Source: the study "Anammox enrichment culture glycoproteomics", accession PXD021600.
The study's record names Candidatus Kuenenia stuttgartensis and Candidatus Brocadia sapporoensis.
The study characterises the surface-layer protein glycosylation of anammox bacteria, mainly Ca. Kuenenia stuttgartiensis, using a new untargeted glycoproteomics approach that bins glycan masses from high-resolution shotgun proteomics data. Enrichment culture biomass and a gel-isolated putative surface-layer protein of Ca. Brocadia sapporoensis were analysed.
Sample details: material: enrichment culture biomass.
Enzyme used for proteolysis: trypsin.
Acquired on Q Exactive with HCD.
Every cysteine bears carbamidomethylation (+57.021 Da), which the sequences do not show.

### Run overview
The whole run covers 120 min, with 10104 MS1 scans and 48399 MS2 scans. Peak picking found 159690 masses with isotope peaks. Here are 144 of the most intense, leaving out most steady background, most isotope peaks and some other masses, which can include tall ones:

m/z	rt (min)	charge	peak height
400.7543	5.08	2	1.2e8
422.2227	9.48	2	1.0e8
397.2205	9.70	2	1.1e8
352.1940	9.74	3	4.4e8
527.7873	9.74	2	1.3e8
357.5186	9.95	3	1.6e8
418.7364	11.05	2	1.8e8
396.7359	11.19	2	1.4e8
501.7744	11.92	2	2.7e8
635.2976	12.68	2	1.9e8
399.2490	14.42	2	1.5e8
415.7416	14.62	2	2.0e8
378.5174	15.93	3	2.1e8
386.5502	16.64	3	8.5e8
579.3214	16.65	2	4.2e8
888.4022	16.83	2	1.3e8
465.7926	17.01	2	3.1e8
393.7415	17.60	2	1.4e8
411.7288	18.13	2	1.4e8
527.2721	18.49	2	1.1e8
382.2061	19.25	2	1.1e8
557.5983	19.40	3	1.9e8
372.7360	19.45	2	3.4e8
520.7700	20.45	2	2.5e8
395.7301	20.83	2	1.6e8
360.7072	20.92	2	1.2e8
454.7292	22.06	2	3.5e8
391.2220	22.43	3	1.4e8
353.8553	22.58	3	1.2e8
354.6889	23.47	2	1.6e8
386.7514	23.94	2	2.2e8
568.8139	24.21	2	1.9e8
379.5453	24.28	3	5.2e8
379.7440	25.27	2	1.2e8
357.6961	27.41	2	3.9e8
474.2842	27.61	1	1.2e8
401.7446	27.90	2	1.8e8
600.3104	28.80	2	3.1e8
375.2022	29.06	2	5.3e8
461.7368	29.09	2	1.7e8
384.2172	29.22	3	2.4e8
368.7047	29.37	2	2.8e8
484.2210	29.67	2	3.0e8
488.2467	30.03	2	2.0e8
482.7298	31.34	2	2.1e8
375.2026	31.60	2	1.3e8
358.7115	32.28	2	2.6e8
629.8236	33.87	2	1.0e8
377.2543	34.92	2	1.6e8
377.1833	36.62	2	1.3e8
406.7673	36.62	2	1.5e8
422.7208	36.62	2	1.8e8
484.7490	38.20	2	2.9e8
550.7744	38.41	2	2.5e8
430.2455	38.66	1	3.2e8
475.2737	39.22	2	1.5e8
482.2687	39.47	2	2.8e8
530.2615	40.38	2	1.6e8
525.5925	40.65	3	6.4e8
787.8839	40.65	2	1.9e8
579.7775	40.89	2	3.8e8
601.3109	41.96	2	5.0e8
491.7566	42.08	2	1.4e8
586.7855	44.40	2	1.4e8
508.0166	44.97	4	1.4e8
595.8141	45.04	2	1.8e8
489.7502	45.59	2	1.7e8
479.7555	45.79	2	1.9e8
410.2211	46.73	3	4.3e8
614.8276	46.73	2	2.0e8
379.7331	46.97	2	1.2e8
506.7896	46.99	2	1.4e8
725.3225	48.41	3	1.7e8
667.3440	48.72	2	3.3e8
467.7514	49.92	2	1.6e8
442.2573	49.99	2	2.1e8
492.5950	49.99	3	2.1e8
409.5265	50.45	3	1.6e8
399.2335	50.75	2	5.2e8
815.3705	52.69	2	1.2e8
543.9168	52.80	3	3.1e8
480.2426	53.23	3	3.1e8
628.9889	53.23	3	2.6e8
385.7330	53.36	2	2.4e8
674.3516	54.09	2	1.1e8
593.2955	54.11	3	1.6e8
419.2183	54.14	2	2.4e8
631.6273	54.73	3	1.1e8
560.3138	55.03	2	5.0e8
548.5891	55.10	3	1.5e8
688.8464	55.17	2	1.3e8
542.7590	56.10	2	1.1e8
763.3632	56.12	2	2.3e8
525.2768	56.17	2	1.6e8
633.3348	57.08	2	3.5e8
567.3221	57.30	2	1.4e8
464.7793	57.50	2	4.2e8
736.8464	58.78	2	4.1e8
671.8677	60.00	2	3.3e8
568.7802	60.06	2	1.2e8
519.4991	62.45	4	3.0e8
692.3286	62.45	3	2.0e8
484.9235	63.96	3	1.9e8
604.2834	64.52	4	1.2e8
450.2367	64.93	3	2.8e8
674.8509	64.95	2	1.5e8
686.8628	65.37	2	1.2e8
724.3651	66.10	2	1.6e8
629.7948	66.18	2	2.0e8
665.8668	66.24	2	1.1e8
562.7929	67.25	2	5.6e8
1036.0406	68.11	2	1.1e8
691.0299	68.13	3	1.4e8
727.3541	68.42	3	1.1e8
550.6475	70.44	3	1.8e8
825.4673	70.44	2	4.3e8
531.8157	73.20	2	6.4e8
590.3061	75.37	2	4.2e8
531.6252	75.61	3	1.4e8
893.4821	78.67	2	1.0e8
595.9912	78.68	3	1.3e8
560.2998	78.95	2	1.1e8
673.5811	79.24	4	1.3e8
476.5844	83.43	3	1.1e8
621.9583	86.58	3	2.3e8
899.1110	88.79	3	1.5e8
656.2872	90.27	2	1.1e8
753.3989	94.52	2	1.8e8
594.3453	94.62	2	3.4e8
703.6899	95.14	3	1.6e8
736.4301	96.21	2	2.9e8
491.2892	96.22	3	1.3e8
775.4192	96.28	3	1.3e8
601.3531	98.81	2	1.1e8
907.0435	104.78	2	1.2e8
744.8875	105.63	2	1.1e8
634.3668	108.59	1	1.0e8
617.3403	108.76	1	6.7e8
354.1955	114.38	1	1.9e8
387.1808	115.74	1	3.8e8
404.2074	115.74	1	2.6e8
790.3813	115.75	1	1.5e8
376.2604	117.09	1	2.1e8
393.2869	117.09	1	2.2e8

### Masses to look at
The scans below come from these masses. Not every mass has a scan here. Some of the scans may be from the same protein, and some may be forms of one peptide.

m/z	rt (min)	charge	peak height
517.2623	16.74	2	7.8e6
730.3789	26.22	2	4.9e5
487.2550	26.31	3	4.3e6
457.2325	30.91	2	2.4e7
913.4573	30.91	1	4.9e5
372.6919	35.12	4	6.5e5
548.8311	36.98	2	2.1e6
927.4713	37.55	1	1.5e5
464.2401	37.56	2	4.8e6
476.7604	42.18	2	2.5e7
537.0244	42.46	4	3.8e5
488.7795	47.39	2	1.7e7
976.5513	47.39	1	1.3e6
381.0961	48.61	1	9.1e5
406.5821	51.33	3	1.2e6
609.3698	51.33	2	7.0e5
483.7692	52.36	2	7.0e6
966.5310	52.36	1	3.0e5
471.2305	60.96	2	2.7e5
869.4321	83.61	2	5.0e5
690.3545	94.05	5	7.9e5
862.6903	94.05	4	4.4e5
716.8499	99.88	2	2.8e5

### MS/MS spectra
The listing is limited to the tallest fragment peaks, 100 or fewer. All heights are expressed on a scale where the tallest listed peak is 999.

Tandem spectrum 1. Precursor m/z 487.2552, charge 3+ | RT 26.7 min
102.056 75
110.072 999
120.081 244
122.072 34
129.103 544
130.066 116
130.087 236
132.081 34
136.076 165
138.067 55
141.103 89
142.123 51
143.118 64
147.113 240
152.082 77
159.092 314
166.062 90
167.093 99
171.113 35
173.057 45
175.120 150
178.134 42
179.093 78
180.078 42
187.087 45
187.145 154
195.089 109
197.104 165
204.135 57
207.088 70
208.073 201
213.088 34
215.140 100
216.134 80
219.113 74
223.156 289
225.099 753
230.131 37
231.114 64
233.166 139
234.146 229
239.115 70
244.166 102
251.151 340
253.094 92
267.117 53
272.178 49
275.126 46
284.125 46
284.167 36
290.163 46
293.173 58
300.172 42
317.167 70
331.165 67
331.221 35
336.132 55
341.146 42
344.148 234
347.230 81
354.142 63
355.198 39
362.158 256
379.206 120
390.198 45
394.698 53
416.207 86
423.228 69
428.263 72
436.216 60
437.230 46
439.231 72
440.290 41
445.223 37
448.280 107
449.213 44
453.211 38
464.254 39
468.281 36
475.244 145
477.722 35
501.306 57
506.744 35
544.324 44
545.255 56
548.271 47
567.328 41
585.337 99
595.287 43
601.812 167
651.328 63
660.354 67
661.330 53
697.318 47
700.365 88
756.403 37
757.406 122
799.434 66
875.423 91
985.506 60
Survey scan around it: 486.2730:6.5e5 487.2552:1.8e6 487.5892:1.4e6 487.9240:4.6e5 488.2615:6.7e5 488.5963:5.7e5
Peak annotations:
147.113  y1
234.146  y2
347.230  y3
448.280  y4
585.337  y5
293.173  y5 2+
700.365  y6
799.434  y7
985.506  y8
225.099  b2
362.158  b3
475.244  b4
331.165  b5 2+
875.423  b7
506.744  b8 2+
129.103  y1-H2O
130.087  y1-NH3
216.134  y2-H2O
567.328  y5-H2O
284.167  y5-H2O 2+
207.088  b2-H2O
344.148  b3-H2O
197.104  a2
187.145  int(TL-CO)
215.140  int(TL)
223.156  int(HL-CO)
239.115  int(HT)
251.151  int(HL)
253.094  int(DH)
272.178  int(LW-CO)
275.126  int(HH)
300.172  int(LW)
336.132  int(DHT-H2O)
354.142  int(DHT)
437.230  int(HLW)
439.231  int(HTLS)
453.211  int(VDHT)
110.072  immonium H
159.092  immonium W
Assignment: SHHLWVDHTLSK
Assignment confidence: high, 99%
Close rivals: none in contention
Protein: Strongly similar to cd1 nitrite reductase NirS (nirS, Q1Q4F5, Kuenenia stuttgartiensis)

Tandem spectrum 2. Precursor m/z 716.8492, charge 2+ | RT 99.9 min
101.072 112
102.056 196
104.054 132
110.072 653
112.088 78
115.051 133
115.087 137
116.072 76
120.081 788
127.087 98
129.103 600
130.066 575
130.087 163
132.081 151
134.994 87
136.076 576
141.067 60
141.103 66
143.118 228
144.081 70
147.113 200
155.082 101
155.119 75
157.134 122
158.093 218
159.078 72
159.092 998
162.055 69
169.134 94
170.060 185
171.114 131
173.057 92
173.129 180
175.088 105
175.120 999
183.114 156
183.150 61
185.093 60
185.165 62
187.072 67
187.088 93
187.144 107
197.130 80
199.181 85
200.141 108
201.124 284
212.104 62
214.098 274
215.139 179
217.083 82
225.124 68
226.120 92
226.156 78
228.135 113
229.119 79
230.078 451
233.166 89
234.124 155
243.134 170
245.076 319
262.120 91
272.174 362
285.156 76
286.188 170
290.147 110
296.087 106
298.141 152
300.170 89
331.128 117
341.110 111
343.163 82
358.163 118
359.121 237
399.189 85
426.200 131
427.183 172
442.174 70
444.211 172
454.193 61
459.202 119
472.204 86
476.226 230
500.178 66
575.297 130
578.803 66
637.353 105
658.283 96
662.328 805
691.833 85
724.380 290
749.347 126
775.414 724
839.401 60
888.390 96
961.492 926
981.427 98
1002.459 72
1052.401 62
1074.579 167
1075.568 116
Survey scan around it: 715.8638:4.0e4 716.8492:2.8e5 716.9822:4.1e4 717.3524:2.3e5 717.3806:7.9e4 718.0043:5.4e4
Peak annotations:
175.120  y1
290.147  y2
476.226  y3
575.297  y4
662.328  y5
775.414  y6
961.492  y7
1074.579  y8
115.051  b2
230.078  b3
359.121  b4
472.204  b5
658.283  b6
158.093  y1-NH3
459.202  y3-NH3
341.110  b4-H2O
454.193  b5-H2O
331.128  a4
444.211  a5
358.163  int(DEL)
102.056  immonium E
112.088  immonium R-NH3
159.092  immonium W
Assignment: GGDELWISVWDR
Assignment confidence: high, 99%
Close rivals: none in contention
Protein: Strongly similar to cd1 nitrite reductase NirS (nirS, Q1Q4F5, Kuenenia stuttgartiensis)

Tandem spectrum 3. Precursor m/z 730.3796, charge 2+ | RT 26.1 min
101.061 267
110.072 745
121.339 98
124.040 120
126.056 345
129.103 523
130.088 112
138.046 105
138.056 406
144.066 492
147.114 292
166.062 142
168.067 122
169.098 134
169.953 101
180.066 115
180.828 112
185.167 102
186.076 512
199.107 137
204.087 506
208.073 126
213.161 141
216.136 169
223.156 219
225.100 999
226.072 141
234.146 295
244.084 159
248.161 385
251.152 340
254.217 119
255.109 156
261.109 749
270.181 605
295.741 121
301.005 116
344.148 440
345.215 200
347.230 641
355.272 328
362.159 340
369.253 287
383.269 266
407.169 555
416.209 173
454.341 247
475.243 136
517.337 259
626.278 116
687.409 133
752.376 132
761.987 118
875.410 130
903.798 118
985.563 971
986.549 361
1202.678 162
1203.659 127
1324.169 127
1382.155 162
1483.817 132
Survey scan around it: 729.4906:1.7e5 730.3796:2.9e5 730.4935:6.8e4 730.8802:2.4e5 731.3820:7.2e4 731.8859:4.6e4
Same neutral mass as scan 1, at another charge. Recurring here: scan 1's b2, b3, b4, b7, y1, y2 and y3.
Peak annotations:
147.114  y1
234.146  y2
347.230  y3
225.100  b2
362.159  b3
475.243  b4
875.410  b7
129.103  y1-H2O
130.088  y1-NH3
216.136  y2-H2O
344.148  b3-H2O
110.072  immonium H
Assignment: SHHLWVDHTLSK
Assignment confidence: high, 99%
Close rivals: none in contention
Protein: Strongly similar to cd1 nitrite reductase NirS (nirS, Q1Q4F5, Kuenenia stuttgartiensis)

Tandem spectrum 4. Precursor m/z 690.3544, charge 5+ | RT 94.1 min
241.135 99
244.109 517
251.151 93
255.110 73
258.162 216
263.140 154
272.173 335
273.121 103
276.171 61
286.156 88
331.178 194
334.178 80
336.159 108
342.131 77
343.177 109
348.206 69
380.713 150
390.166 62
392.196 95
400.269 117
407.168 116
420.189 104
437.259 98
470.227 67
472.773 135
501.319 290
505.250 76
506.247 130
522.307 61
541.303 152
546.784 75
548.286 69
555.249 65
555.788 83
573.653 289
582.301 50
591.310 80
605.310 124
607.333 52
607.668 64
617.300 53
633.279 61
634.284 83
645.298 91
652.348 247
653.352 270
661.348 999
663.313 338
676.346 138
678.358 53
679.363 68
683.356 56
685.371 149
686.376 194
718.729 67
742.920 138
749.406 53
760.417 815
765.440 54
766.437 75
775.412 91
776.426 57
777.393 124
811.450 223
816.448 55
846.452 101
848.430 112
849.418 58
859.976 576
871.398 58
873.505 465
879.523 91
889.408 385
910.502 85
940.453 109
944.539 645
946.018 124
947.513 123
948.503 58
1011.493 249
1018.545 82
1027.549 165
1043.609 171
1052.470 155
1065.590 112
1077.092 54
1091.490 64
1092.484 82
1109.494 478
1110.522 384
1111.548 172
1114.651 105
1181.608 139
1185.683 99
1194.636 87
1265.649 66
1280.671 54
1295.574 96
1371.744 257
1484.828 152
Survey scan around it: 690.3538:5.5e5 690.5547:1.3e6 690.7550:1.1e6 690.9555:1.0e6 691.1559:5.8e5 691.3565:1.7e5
Peak annotations:
272.173  y2
400.269  y3
501.319  y4
661.348  y5
331.178  y5 2+
760.417  y6
380.713  y6 2+
873.505  y7
437.259  y7 2+
944.539  y8
472.773  y8 2+
1043.609  y9
522.307  y9 2+
1114.651  y10
1185.683  y11
1371.744  y13
686.376  y13 2+
1484.828  y14
742.920  y14 2+
811.450  y15 2+
541.303  y15 3+
859.976  y16 2+
573.653  y16 3+
910.502  y17 2+
607.333  y17 3+
946.018  y18 2+
1027.549  y19 2+
685.371  y19 3+
1077.092  y20 2+
273.121  b3
420.189  b4
548.286  b5
663.313  b6
889.408  b8
1052.470  b9
1109.494  b10
555.249  b10 2+
1295.574  b11
1018.545  y19-H2O 2+
255.110  b3-H2O
645.298  b6-H2O
871.398  b8-H2O
1091.490  b10-H2O
392.196  a4
244.109  int(GW)
251.151  int(HL)
258.162  int(WV-CO)
263.140  int(VY)
276.171  int(FK)
286.156  int(WV)
334.178  int(VYA)
336.159  int(YAT)
342.131  int(DPE)
343.177  int(GWV)
348.206  int(PHL)
390.166  int(PEY)
470.227  int(KDPE)
605.310  int(PHLGEA)
607.668  y17 3+ isotope
1092.484  b10-H2O isotope
Assignment: GTNFKDPEYGWVYATPHLGEAAVALVCTKPR
Assignment confidence: high, 99%
Close rivals: none in contention
Protein: Strongly similar to cd1 nitrite reductase NirS (nirS, Q1Q4F5, Kuenenia stuttgartiensis)

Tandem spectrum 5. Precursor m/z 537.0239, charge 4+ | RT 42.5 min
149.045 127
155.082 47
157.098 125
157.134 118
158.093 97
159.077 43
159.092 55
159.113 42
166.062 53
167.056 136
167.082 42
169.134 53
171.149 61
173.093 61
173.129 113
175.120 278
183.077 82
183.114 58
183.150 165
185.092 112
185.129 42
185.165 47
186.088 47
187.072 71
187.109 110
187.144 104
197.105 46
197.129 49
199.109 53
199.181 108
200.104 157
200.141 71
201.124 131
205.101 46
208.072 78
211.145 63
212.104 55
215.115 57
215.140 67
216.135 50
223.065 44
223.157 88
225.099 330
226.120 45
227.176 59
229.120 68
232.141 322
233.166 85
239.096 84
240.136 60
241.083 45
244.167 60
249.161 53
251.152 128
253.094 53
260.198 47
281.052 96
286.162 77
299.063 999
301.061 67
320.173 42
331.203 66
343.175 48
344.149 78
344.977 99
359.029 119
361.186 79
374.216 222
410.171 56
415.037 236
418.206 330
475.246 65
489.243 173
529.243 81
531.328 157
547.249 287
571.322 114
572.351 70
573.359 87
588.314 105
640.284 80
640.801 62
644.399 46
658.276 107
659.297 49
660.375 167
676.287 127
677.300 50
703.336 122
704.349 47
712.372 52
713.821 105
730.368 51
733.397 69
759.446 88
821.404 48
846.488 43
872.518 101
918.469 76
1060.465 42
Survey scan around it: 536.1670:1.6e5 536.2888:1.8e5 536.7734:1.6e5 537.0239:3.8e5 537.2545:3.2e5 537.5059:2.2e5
Peak annotations:
175.120  y1
374.216  y3
489.243  y4
588.314  y5
703.336  y6
918.469  y8
225.099  b2
475.246  b4
158.093  y1-NH3
344.149  b3-H2O
229.120  b4-H2O 2+
712.372  b12-H2O 2+
197.105  a2
159.092  immonium W
Assignment: SHHLWVDHTLSKDVDAQR with an M+1 precursor
Assignment confidence: fairly high, 90%
Close rivals: none in contention
Protein: Strongly similar to cd1 nitrite reductase NirS (nirS, Q1Q4F5, Kuenenia stuttgartiensis)

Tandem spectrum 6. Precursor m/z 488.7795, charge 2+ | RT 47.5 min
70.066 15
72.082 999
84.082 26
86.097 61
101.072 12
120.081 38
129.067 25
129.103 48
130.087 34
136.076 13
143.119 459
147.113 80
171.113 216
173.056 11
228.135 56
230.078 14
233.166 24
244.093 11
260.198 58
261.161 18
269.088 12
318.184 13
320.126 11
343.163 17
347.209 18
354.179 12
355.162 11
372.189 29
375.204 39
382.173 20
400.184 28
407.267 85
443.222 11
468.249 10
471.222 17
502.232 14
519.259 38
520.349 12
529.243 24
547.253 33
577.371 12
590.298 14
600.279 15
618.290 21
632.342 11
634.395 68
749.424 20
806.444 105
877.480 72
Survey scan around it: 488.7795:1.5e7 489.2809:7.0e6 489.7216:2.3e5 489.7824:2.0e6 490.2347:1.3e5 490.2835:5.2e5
Peak annotations:
147.113  y1
260.198  y2
407.267  y3
520.349  y4
577.371  y5
634.395  y6
749.424  y7
806.444  y8
877.480  y9
171.113  b2
228.135  b3
343.163  b4
400.184  b5
129.103  y1-H2O
130.087  y1-NH3
382.173  b5-H2O
143.119  a2
372.189  a5
101.072  int(AG-CO)
129.067  int(AG)
173.056  int(GD)
230.078  int(GDG)
233.166  int(LF-CO)
244.093  int(AGD)
261.161  int(LF)
318.184  int(GLF)
375.204  int(GGLF)
72.082  immonium V
84.082  immonium K-NH3
86.097  immonium L/I
120.081  immonium F
Assignment: VAGDGGLFIK
Assignment confidence: high, 99%
Close rivals: none in contention
Protein: Strongly similar to cd1 nitrite reductase NirS (nirS, Q1Q4F5, Kuenenia stuttgartiensis)

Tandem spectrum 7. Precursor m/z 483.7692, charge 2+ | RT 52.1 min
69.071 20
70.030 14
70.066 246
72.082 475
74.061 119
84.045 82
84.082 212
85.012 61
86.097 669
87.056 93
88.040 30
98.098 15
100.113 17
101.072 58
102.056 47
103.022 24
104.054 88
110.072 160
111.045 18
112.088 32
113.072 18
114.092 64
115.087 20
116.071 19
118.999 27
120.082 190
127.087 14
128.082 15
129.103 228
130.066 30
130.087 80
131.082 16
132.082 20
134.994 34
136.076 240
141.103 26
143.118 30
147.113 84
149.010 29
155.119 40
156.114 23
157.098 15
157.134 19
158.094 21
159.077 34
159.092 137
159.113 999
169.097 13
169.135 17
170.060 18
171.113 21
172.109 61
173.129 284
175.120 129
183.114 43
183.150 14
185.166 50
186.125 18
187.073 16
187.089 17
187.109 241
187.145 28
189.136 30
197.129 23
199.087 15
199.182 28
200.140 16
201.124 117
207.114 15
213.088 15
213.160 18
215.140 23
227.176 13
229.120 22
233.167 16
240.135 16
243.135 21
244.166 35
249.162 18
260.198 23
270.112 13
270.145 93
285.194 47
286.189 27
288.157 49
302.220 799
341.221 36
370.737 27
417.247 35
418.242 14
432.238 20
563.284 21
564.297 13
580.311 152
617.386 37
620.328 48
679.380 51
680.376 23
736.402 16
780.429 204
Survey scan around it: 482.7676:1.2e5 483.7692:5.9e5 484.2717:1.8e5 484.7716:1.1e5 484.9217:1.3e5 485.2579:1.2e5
Peak annotations:
189.136  y1
302.220  y2
417.247  y3
580.311  y4
679.380  y5
780.429  y6
187.109  b2
288.157  b3
172.109  y1-NH3
285.194  y2-NH3
563.284  y4-NH3
169.097  b2-H2O
270.145  b3-H2O
159.113  a2
173.129  int(VT-CO)
183.114  int(VT-H2O)
201.124  int(VT)
229.120  int(DI)
72.082  immonium V
74.061  immonium T
86.097  immonium L/I
88.040  immonium D
136.076  immonium Y
Assignment: SVTVYDIR(me)
Assignment confidence: medium, 80%
Close rivals: none in contention
Protein: Strongly similar to cd1 nitrite reductase NirS (nirS, Q1Q4F5, Kuenenia stuttgartiensis), if the peptide is right

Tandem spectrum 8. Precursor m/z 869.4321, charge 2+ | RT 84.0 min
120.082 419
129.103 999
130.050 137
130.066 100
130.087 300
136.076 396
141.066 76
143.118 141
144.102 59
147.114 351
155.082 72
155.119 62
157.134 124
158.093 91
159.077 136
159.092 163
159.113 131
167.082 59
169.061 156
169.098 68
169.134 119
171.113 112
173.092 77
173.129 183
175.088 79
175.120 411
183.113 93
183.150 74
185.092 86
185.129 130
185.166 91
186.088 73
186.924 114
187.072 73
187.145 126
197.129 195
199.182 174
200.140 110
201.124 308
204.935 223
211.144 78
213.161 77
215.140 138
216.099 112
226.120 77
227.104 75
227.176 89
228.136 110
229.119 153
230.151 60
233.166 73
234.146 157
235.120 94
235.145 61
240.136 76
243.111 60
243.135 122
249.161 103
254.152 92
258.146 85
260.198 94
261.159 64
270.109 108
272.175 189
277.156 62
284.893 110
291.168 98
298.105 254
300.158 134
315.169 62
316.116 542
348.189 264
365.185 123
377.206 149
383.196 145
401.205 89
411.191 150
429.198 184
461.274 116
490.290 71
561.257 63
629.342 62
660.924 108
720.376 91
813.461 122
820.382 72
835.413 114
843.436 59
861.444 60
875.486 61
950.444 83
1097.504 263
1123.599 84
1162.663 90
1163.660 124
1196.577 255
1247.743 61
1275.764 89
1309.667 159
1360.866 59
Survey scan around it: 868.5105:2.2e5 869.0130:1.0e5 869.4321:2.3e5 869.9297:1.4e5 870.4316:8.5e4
Peak annotations:
147.114  y1
377.206  y3
490.290  y4
720.376  y6
835.413  y7
950.444  y8
1097.504  y9
1196.577  y10
1309.667  y11
187.072  b2
316.116  b3
429.198  b4
129.103  y1-H2O
130.087  y1-NH3
258.146  y2-H2O
169.061  b2-H2O
298.105  b3-H2O
411.191  b4-H2O
159.077  a2
401.205  a4
300.158  int(GEI)
120.082  immonium F
Assignment: EGEIIVFDDETLTEK
Assignment confidence: high, 99%
Close rivals: none in contention
Protein: Strongly similar to cd1 nitrite reductase NirS (nirS, Q1Q4F5, Kuenenia stuttgartiensis)

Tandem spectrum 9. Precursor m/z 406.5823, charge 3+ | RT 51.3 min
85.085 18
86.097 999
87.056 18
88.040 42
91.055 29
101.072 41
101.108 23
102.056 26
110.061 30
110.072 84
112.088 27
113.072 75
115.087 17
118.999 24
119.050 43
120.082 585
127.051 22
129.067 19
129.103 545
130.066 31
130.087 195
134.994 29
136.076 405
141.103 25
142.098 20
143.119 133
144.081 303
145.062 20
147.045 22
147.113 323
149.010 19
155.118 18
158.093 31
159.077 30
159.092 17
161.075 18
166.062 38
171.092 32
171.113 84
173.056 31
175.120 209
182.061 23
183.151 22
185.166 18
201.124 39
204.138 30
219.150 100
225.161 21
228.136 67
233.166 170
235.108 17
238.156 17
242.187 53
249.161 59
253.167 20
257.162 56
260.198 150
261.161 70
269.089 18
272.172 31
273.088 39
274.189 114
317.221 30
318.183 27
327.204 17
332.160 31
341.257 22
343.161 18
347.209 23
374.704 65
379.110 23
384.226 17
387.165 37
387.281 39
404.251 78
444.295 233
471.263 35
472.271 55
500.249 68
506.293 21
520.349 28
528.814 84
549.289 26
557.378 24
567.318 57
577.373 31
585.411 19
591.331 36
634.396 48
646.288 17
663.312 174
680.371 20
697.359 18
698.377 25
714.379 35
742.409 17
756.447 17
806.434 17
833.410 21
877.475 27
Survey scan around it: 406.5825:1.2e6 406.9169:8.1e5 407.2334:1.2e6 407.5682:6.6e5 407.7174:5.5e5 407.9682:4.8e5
Relative to scan 6, the neutral mass is about 241.18 Da heavier. The peaks in common include scan 6's y1, y2, y4, y5, y6, y8 and y9.
Peak annotations:
147.113  y1
260.198  y2
204.138  y3 2+
520.349  y4
577.373  y5
634.396  y6
806.434  y8
877.475  y9
242.187  b2
341.257  b3
698.377  b8
129.103  y1-H2O
130.087  y1-NH3
225.161  b2-NH3
567.318  b6-NH3
680.371  b8-H2O
471.263  b10-NH3 2+
228.136  int(VAG)
318.183  int(GLF)
343.161  int(VAGD)
86.097  immonium L/I
88.040  immonium D
101.108  immonium K
120.082  immonium F
Assignment: LKVAGDGGLFIK
Assignment confidence: high, 99%
Close rivals: none in contention
Protein: Strongly similar to cd1 nitrite reductase NirS (nirS, Q1Q4F5, Kuenenia stuttgartiensis)

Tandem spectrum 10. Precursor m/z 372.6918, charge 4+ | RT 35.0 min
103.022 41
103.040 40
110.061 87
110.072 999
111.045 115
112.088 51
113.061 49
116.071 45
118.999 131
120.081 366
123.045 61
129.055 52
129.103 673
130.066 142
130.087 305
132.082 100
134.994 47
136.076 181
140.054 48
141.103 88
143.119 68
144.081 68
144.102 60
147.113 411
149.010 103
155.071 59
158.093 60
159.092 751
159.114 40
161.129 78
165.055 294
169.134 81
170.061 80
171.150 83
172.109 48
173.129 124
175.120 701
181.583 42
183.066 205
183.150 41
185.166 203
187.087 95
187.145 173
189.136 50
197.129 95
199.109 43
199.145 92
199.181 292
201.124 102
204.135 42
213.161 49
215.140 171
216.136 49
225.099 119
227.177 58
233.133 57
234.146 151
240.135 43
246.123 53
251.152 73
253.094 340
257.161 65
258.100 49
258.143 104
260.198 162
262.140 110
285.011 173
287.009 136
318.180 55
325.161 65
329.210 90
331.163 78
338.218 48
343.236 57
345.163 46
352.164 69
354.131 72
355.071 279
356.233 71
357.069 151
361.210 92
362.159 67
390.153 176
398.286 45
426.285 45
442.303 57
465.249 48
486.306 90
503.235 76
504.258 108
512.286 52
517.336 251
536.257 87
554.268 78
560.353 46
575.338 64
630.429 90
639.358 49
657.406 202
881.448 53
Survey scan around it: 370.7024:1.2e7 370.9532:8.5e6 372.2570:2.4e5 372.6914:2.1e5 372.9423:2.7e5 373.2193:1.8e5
Relative to scan 3, the neutral mass is about 27.99 Da heavier. Recurring here: that scan's y1 and y2. Shifted by that mass: that scan's b2 to 253.094, b3 to 390.153, b4 to 503.235.
Peak annotations:
147.113  y1
234.146  y2
253.094  b2
390.153  b3
503.235  b4
345.163  b5 2+
129.103  y1-H2O
130.087  y1-NH3
216.136  y2-H2O
225.099  a2
362.159  a3
352.164  int(VDH)
110.072  immonium H
159.092  immonium W
Assignment: (fo)-SHHLWVDHTLSK
Assignment confidence: low, 60%
Close rivals: S(fo)HHLWVDHTLSK (very low, 10%)
Protein: Strongly similar to cd1 nitrite reductase NirS (nirS, Q1Q4F5, Kuenenia stuttgartiensis), if the peptide is right

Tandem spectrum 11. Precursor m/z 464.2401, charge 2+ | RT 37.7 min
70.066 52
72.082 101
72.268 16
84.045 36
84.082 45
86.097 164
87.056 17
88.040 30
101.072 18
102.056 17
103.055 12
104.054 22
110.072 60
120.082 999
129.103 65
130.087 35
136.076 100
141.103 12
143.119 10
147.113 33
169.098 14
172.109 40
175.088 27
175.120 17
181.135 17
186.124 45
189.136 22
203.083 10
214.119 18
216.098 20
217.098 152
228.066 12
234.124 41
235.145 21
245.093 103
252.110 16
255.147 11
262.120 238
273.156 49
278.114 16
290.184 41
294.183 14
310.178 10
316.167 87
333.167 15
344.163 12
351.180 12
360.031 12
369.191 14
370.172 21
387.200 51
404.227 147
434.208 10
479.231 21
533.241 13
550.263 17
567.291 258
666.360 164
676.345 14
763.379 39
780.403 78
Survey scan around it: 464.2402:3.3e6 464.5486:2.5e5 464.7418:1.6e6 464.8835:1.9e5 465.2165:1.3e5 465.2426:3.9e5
Peak annotations:
189.136  y1
290.184  y2
404.227  y3
567.291  y4
666.360  y5
780.403  y6
262.120  b2
172.109  y1-NH3
273.156  y2-NH3
387.200  y3-NH3
550.263  y4-NH3
763.379  y6-NH3
245.093  b2-NH3
344.163  b3-NH3
234.124  a2
186.124  int(NV-CO)
214.119  int(NV)
216.098  int(NT)
278.114  int(YN)
72.082  immonium V
87.056  immonium N
120.082  immonium F
136.076  immonium Y
Assignment: FNVYNTR(me)
Assignment confidence: fairly high, 90%
Close rivals: none in contention
Protein: Strongly similar to cd1 nitrite reductase NirS (nirS, Q1Q4F5, Kuenenia stuttgartiensis)

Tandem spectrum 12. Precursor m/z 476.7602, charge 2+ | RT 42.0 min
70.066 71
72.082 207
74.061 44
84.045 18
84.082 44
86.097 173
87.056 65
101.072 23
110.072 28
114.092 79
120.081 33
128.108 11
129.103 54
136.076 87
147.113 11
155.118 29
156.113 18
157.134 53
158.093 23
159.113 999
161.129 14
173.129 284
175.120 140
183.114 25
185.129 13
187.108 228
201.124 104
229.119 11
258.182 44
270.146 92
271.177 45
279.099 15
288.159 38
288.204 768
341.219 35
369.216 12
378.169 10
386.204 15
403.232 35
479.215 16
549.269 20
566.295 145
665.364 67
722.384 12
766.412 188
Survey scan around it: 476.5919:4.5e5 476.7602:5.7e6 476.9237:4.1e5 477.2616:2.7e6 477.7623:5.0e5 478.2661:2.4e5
Peak annotations:
175.120  y1
288.204  y2
403.232  y3
566.295  y4
665.364  y5
766.412  y6
187.108  b2
288.159  b3
158.093  y1-NH3
271.177  y2-NH3
386.204  y3-NH3
549.269  y4-NH3
270.146  b3-H2O
369.216  b4-H2O
159.113  a2
173.129  int(VT-CO)
183.114  int(VT-H2O)
201.124  int(VT)
229.119  int(DI)
279.099  int(YD)
378.169  int(VYD)
479.215  int(TVYD)
72.082  immonium V
74.061  immonium T
86.097  immonium L/I
136.076  immonium Y
Assignment: SVTVYDIR
Assignment confidence: high, 99%
Close rivals: none in contention
Protein: Strongly similar to cd1 nitrite reductase NirS (nirS, Q1Q4F5, Kuenenia stuttgartiensis)

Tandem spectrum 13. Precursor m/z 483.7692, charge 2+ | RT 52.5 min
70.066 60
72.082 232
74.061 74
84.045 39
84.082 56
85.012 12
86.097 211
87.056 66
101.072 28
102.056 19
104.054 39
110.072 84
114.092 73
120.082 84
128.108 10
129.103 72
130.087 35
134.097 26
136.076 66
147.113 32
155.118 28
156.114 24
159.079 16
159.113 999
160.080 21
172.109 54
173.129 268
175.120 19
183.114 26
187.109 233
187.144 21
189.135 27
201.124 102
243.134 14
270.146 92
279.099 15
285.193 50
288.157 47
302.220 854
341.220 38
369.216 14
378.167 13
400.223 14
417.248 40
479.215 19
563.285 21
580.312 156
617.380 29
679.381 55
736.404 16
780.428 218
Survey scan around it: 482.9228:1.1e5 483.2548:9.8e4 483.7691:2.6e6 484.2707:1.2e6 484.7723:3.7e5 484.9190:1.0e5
Compared with scan 12, this peptide measures about 14.02 Da heavier. The peaks in common include that scan's b2 and b3. Moved by the same mass: that scan's y1 to 189.135, y2 to 302.220, y3 to 417.248, y4 to 580.312, y5 to 679.381.
Peak annotations:
189.135  y1
302.220  y2
417.248  y3
580.312  y4
679.381  y5
780.428  y6
187.109  b2
288.157  b3
172.109  y1-NH3
285.193  y2-NH3
400.223  y3-NH3
563.285  y4-NH3
270.146  b3-H2O
369.216  b4-H2O
159.113  a2
173.129  int(VT-CO)
183.114  int(VT-H2O)
201.124  int(VT)
279.099  int(YD)
378.167  int(VYD)
479.215  int(TVYD)
72.082  immonium V
74.061  immonium T
86.097  immonium L/I
136.076  immonium Y
Assignment: SVTVYDIR(me)
Assignment confidence: fairly high, 90%
Close rivals: none in contention
Protein: Strongly similar to cd1 nitrite reductase NirS (nirS, Q1Q4F5, Kuenenia stuttgartiensis)

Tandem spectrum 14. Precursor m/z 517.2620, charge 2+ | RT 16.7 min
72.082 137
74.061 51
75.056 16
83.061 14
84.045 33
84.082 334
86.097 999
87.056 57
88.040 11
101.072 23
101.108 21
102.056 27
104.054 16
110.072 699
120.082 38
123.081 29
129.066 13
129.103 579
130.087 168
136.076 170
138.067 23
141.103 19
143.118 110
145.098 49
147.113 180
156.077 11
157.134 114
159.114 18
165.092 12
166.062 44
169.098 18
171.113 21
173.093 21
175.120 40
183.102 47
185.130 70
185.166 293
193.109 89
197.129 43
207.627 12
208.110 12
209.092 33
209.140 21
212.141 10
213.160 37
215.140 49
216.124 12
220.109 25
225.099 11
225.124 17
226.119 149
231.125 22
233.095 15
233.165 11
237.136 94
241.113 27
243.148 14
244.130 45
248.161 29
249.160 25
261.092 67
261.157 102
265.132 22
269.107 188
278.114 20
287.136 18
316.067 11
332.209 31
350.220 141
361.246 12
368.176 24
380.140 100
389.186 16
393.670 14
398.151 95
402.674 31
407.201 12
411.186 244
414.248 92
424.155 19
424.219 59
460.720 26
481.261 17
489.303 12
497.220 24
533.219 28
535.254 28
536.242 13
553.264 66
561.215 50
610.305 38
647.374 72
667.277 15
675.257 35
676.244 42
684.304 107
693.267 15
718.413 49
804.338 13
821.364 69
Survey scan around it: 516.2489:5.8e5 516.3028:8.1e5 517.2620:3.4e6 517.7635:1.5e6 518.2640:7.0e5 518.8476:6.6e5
Peak annotations:
147.113  y1
261.157  y2
424.219  y3
553.264  y4
684.304  y5
821.364  y6
411.186  y6 2+
460.720  y7 2+
213.160  b2
350.220  b3
481.261  b4
610.305  b5
129.103  y1-H2O
130.087  y1-NH3
243.148  y2-H2O
244.130  y2-NH3
535.254  y4-H2O
536.242  y4-NH3
667.277  y5-NH3
804.338  y6-NH3
402.674  y6-NH3 2+
332.209  b3-H2O
185.166  a2
209.140  int(VH-CO)
233.095  int(ME-CO)
237.136  int(VH)
241.113  int(HM-CO)
261.092  int(ME)
269.107  int(HM)
278.114  int(YN)
368.176  int(VHM)
380.140  int(HME-H2O)
398.151  int(HME)
424.155  int(MEY)
497.220  int(VHME)
561.215  int(HMEY)
72.082  immonium V
84.045  immonium E-H2O
84.082  immonium K-NH3
86.097  immonium L/I
87.056  immonium N
101.108  immonium K
102.056  immonium E
104.054  immonium M
110.072  immonium H
136.076  immonium Y
Assignment: IVHMEYNK
Assignment confidence: high, 99%
Close rivals: none in contention
Protein: Strongly similar to cd1 nitrite reductase NirS (nirS, Q1Q4F5, Kuenenia stuttgartiensis)

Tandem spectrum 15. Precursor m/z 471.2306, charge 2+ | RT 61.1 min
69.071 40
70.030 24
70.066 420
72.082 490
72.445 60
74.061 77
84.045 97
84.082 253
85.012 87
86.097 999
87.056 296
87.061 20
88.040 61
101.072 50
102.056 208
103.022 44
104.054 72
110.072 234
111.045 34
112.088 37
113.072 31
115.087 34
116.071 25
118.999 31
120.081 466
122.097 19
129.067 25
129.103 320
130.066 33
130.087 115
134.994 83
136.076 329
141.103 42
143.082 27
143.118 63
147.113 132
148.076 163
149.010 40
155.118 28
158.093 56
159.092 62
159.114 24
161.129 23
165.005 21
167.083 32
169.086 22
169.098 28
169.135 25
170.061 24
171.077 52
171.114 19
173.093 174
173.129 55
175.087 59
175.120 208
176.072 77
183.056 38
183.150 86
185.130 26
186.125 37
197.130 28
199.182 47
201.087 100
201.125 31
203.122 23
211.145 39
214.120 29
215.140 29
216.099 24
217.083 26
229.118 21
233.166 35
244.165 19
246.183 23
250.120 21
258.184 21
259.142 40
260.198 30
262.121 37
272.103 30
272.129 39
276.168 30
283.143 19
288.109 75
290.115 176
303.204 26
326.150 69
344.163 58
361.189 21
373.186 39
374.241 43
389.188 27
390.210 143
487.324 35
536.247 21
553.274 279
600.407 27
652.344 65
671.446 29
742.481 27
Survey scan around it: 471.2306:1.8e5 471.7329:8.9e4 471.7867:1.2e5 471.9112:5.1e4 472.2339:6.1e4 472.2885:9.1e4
Peak annotations:
175.120  y1
276.168  y2
390.210  y3
553.274  y4
652.344  y5
176.072  b1
290.115  b2
389.188  b3
158.093  y1-NH3
259.142  y2-NH3
373.186  y3-NH3
536.247  y4-NH3
272.103  b2-H2O
148.076  a1
262.121  a2
361.189  a3
72.082  immonium V
74.061  immonium T
87.056  immonium N
112.088  immonium R-NH3
120.081  immonium F
136.076  immonium Y
Assignment: (fo)-FNVYNTR
Assignment confidence: fairly high, 90%
Close rivals: none in contention
Protein: Strongly similar to cd1 nitrite reductase NirS (nirS, Q1Q4F5, Kuenenia stuttgartiensis)

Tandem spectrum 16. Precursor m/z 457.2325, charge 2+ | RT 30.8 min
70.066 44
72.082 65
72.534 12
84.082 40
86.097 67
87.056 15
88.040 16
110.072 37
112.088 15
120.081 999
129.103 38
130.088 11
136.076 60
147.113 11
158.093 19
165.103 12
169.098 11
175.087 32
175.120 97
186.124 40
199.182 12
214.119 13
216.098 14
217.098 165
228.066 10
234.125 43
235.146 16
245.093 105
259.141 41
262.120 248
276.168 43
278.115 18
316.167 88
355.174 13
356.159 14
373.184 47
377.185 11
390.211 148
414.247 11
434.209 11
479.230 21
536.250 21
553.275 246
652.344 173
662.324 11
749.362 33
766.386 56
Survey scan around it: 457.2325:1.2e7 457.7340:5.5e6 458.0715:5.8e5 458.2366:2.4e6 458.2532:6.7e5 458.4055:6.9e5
Compared with scan 11, the neutral mass is about 14.02 Da lighter. Recurring here: scan 11's b2. Shifted by that mass: scan 11's y1 to 175.120, y2 to 276.168, y3 to 390.211, y4 to 553.275, y5 to 652.344.
Peak annotations:
175.120  y1
276.168  y2
390.211  y3
553.275  y4
652.344  y5
766.386  y6
262.120  b2
158.093  y1-NH3
259.141  y2-NH3
373.184  y3-NH3
536.250  y4-NH3
749.362  y6-NH3
245.093  b2-NH3
234.125  a2
186.124  int(NV-CO)
214.119  int(NV)
216.098  int(NT)
278.115  int(YN)
377.185  int(NVY)
72.082  immonium V
87.056  immonium N
112.088  immonium R-NH3
120.081  immonium F
136.076  immonium Y
Assignment: FNVYNTR
Assignment confidence: high, 99%
Close rivals: none in contention
Protein: Strongly similar to cd1 nitrite reductase NirS (nirS, Q1Q4F5, Kuenenia stuttgartiensis)

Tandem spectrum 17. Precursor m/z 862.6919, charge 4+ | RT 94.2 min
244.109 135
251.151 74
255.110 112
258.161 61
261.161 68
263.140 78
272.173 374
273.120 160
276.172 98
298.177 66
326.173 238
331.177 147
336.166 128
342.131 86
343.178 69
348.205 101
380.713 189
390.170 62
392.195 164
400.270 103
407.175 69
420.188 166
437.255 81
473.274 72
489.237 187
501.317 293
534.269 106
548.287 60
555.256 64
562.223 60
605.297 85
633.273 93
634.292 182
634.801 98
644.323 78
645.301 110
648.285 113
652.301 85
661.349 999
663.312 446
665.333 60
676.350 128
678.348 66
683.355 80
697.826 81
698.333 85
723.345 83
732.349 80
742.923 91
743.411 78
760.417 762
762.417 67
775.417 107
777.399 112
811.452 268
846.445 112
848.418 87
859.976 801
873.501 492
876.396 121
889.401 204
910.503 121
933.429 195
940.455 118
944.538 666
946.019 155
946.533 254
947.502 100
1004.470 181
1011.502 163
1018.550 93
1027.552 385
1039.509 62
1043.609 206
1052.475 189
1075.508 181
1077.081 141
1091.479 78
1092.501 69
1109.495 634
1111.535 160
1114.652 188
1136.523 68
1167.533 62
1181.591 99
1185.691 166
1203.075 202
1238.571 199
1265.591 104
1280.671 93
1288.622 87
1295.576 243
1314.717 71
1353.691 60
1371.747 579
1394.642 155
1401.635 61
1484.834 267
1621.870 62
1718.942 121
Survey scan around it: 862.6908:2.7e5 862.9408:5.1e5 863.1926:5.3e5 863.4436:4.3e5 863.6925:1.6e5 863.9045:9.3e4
The same neutral mass as scan 4, at another charge and at about the same time. Recurring here: that scan's y14, y14 2+, y15 2+, y16 2+, y17 2+, y18 2+, y19 2+ and y20 2+.
Peak annotations:
272.173  y2
400.270  y3
501.317  y4
661.349  y5
331.177  y5 2+
760.417  y6
380.713  y6 2+
873.501  y7
437.255  y7 2+
944.538  y8
1043.609  y9
1114.652  y10
1185.691  y11
1314.717  y12
1371.747  y13
1484.834  y14
742.923  y14 2+
811.452  y15 2+
1718.942  y16
859.976  y16 2+
910.503  y17 2+
946.019  y18 2+
1027.552  y19 2+
1077.081  y20 2+
273.120  b3
420.188  b4
548.287  b5
663.312  b6
889.401  b8
1052.475  b9
1109.495  b10
555.256  b10 2+
1295.576  b11
648.285  b11 2+
1394.642  b12
697.826  b12 2+
1203.075  b22 2+
644.323  y5-NH3
1018.550  y19-H2O 2+
255.110  b3-H2O
645.301  b6-H2O
1091.479  b10-H2O
392.195  a4
244.109  int(GW)
251.151  int(HL)
263.140  int(VY)
276.172  int(FK)
336.166  int(TPH)
342.131  int(DPE)
343.178  int(GWV)
348.205  int(PHL)
390.170  int(PEY)
407.175  int(YGW)
534.269  int(PHLGE)
633.273  int(PEYGW)
698.333  b12 2+ isotope
Assignment: GTNFKDPEYGWVYATPHLGEAAVALVCTKPR
Assignment confidence: high, 99%
Close rivals: none in contention
Protein: Strongly similar to cd1 nitrite reductase NirS (nirS, Q1Q4F5, Kuenenia stuttgartiensis)

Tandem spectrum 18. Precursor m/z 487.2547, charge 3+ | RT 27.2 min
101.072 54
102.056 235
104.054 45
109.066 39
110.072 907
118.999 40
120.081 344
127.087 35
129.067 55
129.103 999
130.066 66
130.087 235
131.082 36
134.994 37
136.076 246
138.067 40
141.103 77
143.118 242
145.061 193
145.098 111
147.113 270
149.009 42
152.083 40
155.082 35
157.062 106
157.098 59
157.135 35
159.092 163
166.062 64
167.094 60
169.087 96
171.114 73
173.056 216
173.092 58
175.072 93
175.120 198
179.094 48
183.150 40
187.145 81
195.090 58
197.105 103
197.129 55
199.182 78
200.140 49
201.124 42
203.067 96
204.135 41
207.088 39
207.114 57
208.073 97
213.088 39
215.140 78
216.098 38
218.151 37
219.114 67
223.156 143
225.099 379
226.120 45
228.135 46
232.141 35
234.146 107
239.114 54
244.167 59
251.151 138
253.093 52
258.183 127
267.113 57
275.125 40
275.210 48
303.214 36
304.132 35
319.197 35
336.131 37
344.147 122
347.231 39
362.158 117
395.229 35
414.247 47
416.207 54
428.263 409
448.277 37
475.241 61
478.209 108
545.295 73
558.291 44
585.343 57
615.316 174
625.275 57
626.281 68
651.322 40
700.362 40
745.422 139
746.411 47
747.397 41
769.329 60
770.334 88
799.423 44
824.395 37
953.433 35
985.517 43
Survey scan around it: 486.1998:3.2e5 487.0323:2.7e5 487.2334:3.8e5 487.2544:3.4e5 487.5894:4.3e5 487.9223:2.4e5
Same precursor as scan 1. The peaks in common include scan 1's y1, y2, y3, y4, y5, y6, y7 and y8.
Peak annotations:
147.113  y1
234.146  y2
347.231  y3
448.277  y4
585.343  y5
700.362  y6
799.423  y7
985.517  y8
225.099  b2
362.158  b3
475.241  b4
129.103  y1-H2O
130.087  y1-NH3
207.088  b2-H2O
344.147  b3-H2O
197.105  a2
110.072  immonium H
159.092  immonium W
Assignment: SHHLWVDHTLSK
Assignment confidence: high, 99%
Close rivals: none in contention
Protein: Strongly similar to cd1 nitrite reductase NirS (nirS, Q1Q4F5, Kuenenia stuttgartiensis)

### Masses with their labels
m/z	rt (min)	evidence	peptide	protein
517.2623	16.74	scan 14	IVHMEYNK	nirS
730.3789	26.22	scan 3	SHHLWVDHTLSK	nirS
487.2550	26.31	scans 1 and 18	SHHLWVDHTLSK	nirS
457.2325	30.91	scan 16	FNVYNTR	nirS
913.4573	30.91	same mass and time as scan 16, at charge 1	FNVYNTR	nirS
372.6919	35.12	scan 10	(fo)-SHHLWVDHTLSK (uncertain)	nirS, if the peptide is right
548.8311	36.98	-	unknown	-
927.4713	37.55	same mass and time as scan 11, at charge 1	FNVYNTR(me)	nirS
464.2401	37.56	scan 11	FNVYNTR(me)	nirS
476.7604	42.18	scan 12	SVTVYDIR	nirS
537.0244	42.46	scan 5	SHHLWVDHTLSKDVDAQR with an M+1 precursor	nirS
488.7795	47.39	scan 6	VAGDGGLFIK	nirS
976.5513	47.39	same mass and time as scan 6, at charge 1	VAGDGGLFIK	nirS
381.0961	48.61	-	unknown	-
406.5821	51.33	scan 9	LKVAGDGGLFIK	nirS
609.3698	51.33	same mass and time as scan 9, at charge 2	LKVAGDGGLFIK	nirS
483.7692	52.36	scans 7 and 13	SVTVYDIR(me)	nirS
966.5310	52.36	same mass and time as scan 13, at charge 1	SVTVYDIR(me)	nirS
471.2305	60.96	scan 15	(fo)-FNVYNTR	nirS
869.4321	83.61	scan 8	EGEIIVFDDETLTEK	nirS
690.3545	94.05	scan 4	GTNFKDPEYGWVYATPHLGEAAVALVCTKPR	nirS
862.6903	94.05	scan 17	GTNFKDPEYGWVYATPHLGEAAVALVCTKPR	nirS
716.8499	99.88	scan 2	GGDELWISVWDR	nirS

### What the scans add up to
- Scans 1, 2, 3, 4, 5, 6, 8, 9, 11, 12, 13, 14, 15, 16, 17 and 18: 10 peptides of Strongly similar to cd1 nitrite reductase NirS (nirS, Q1Q4F5, Kuenenia stuttgartiensis). These scans cover residues 460-490, 504-515, 520-545, 562-596 and 611-617 of its 621 residues. Scans 7 and 10 may belong here too.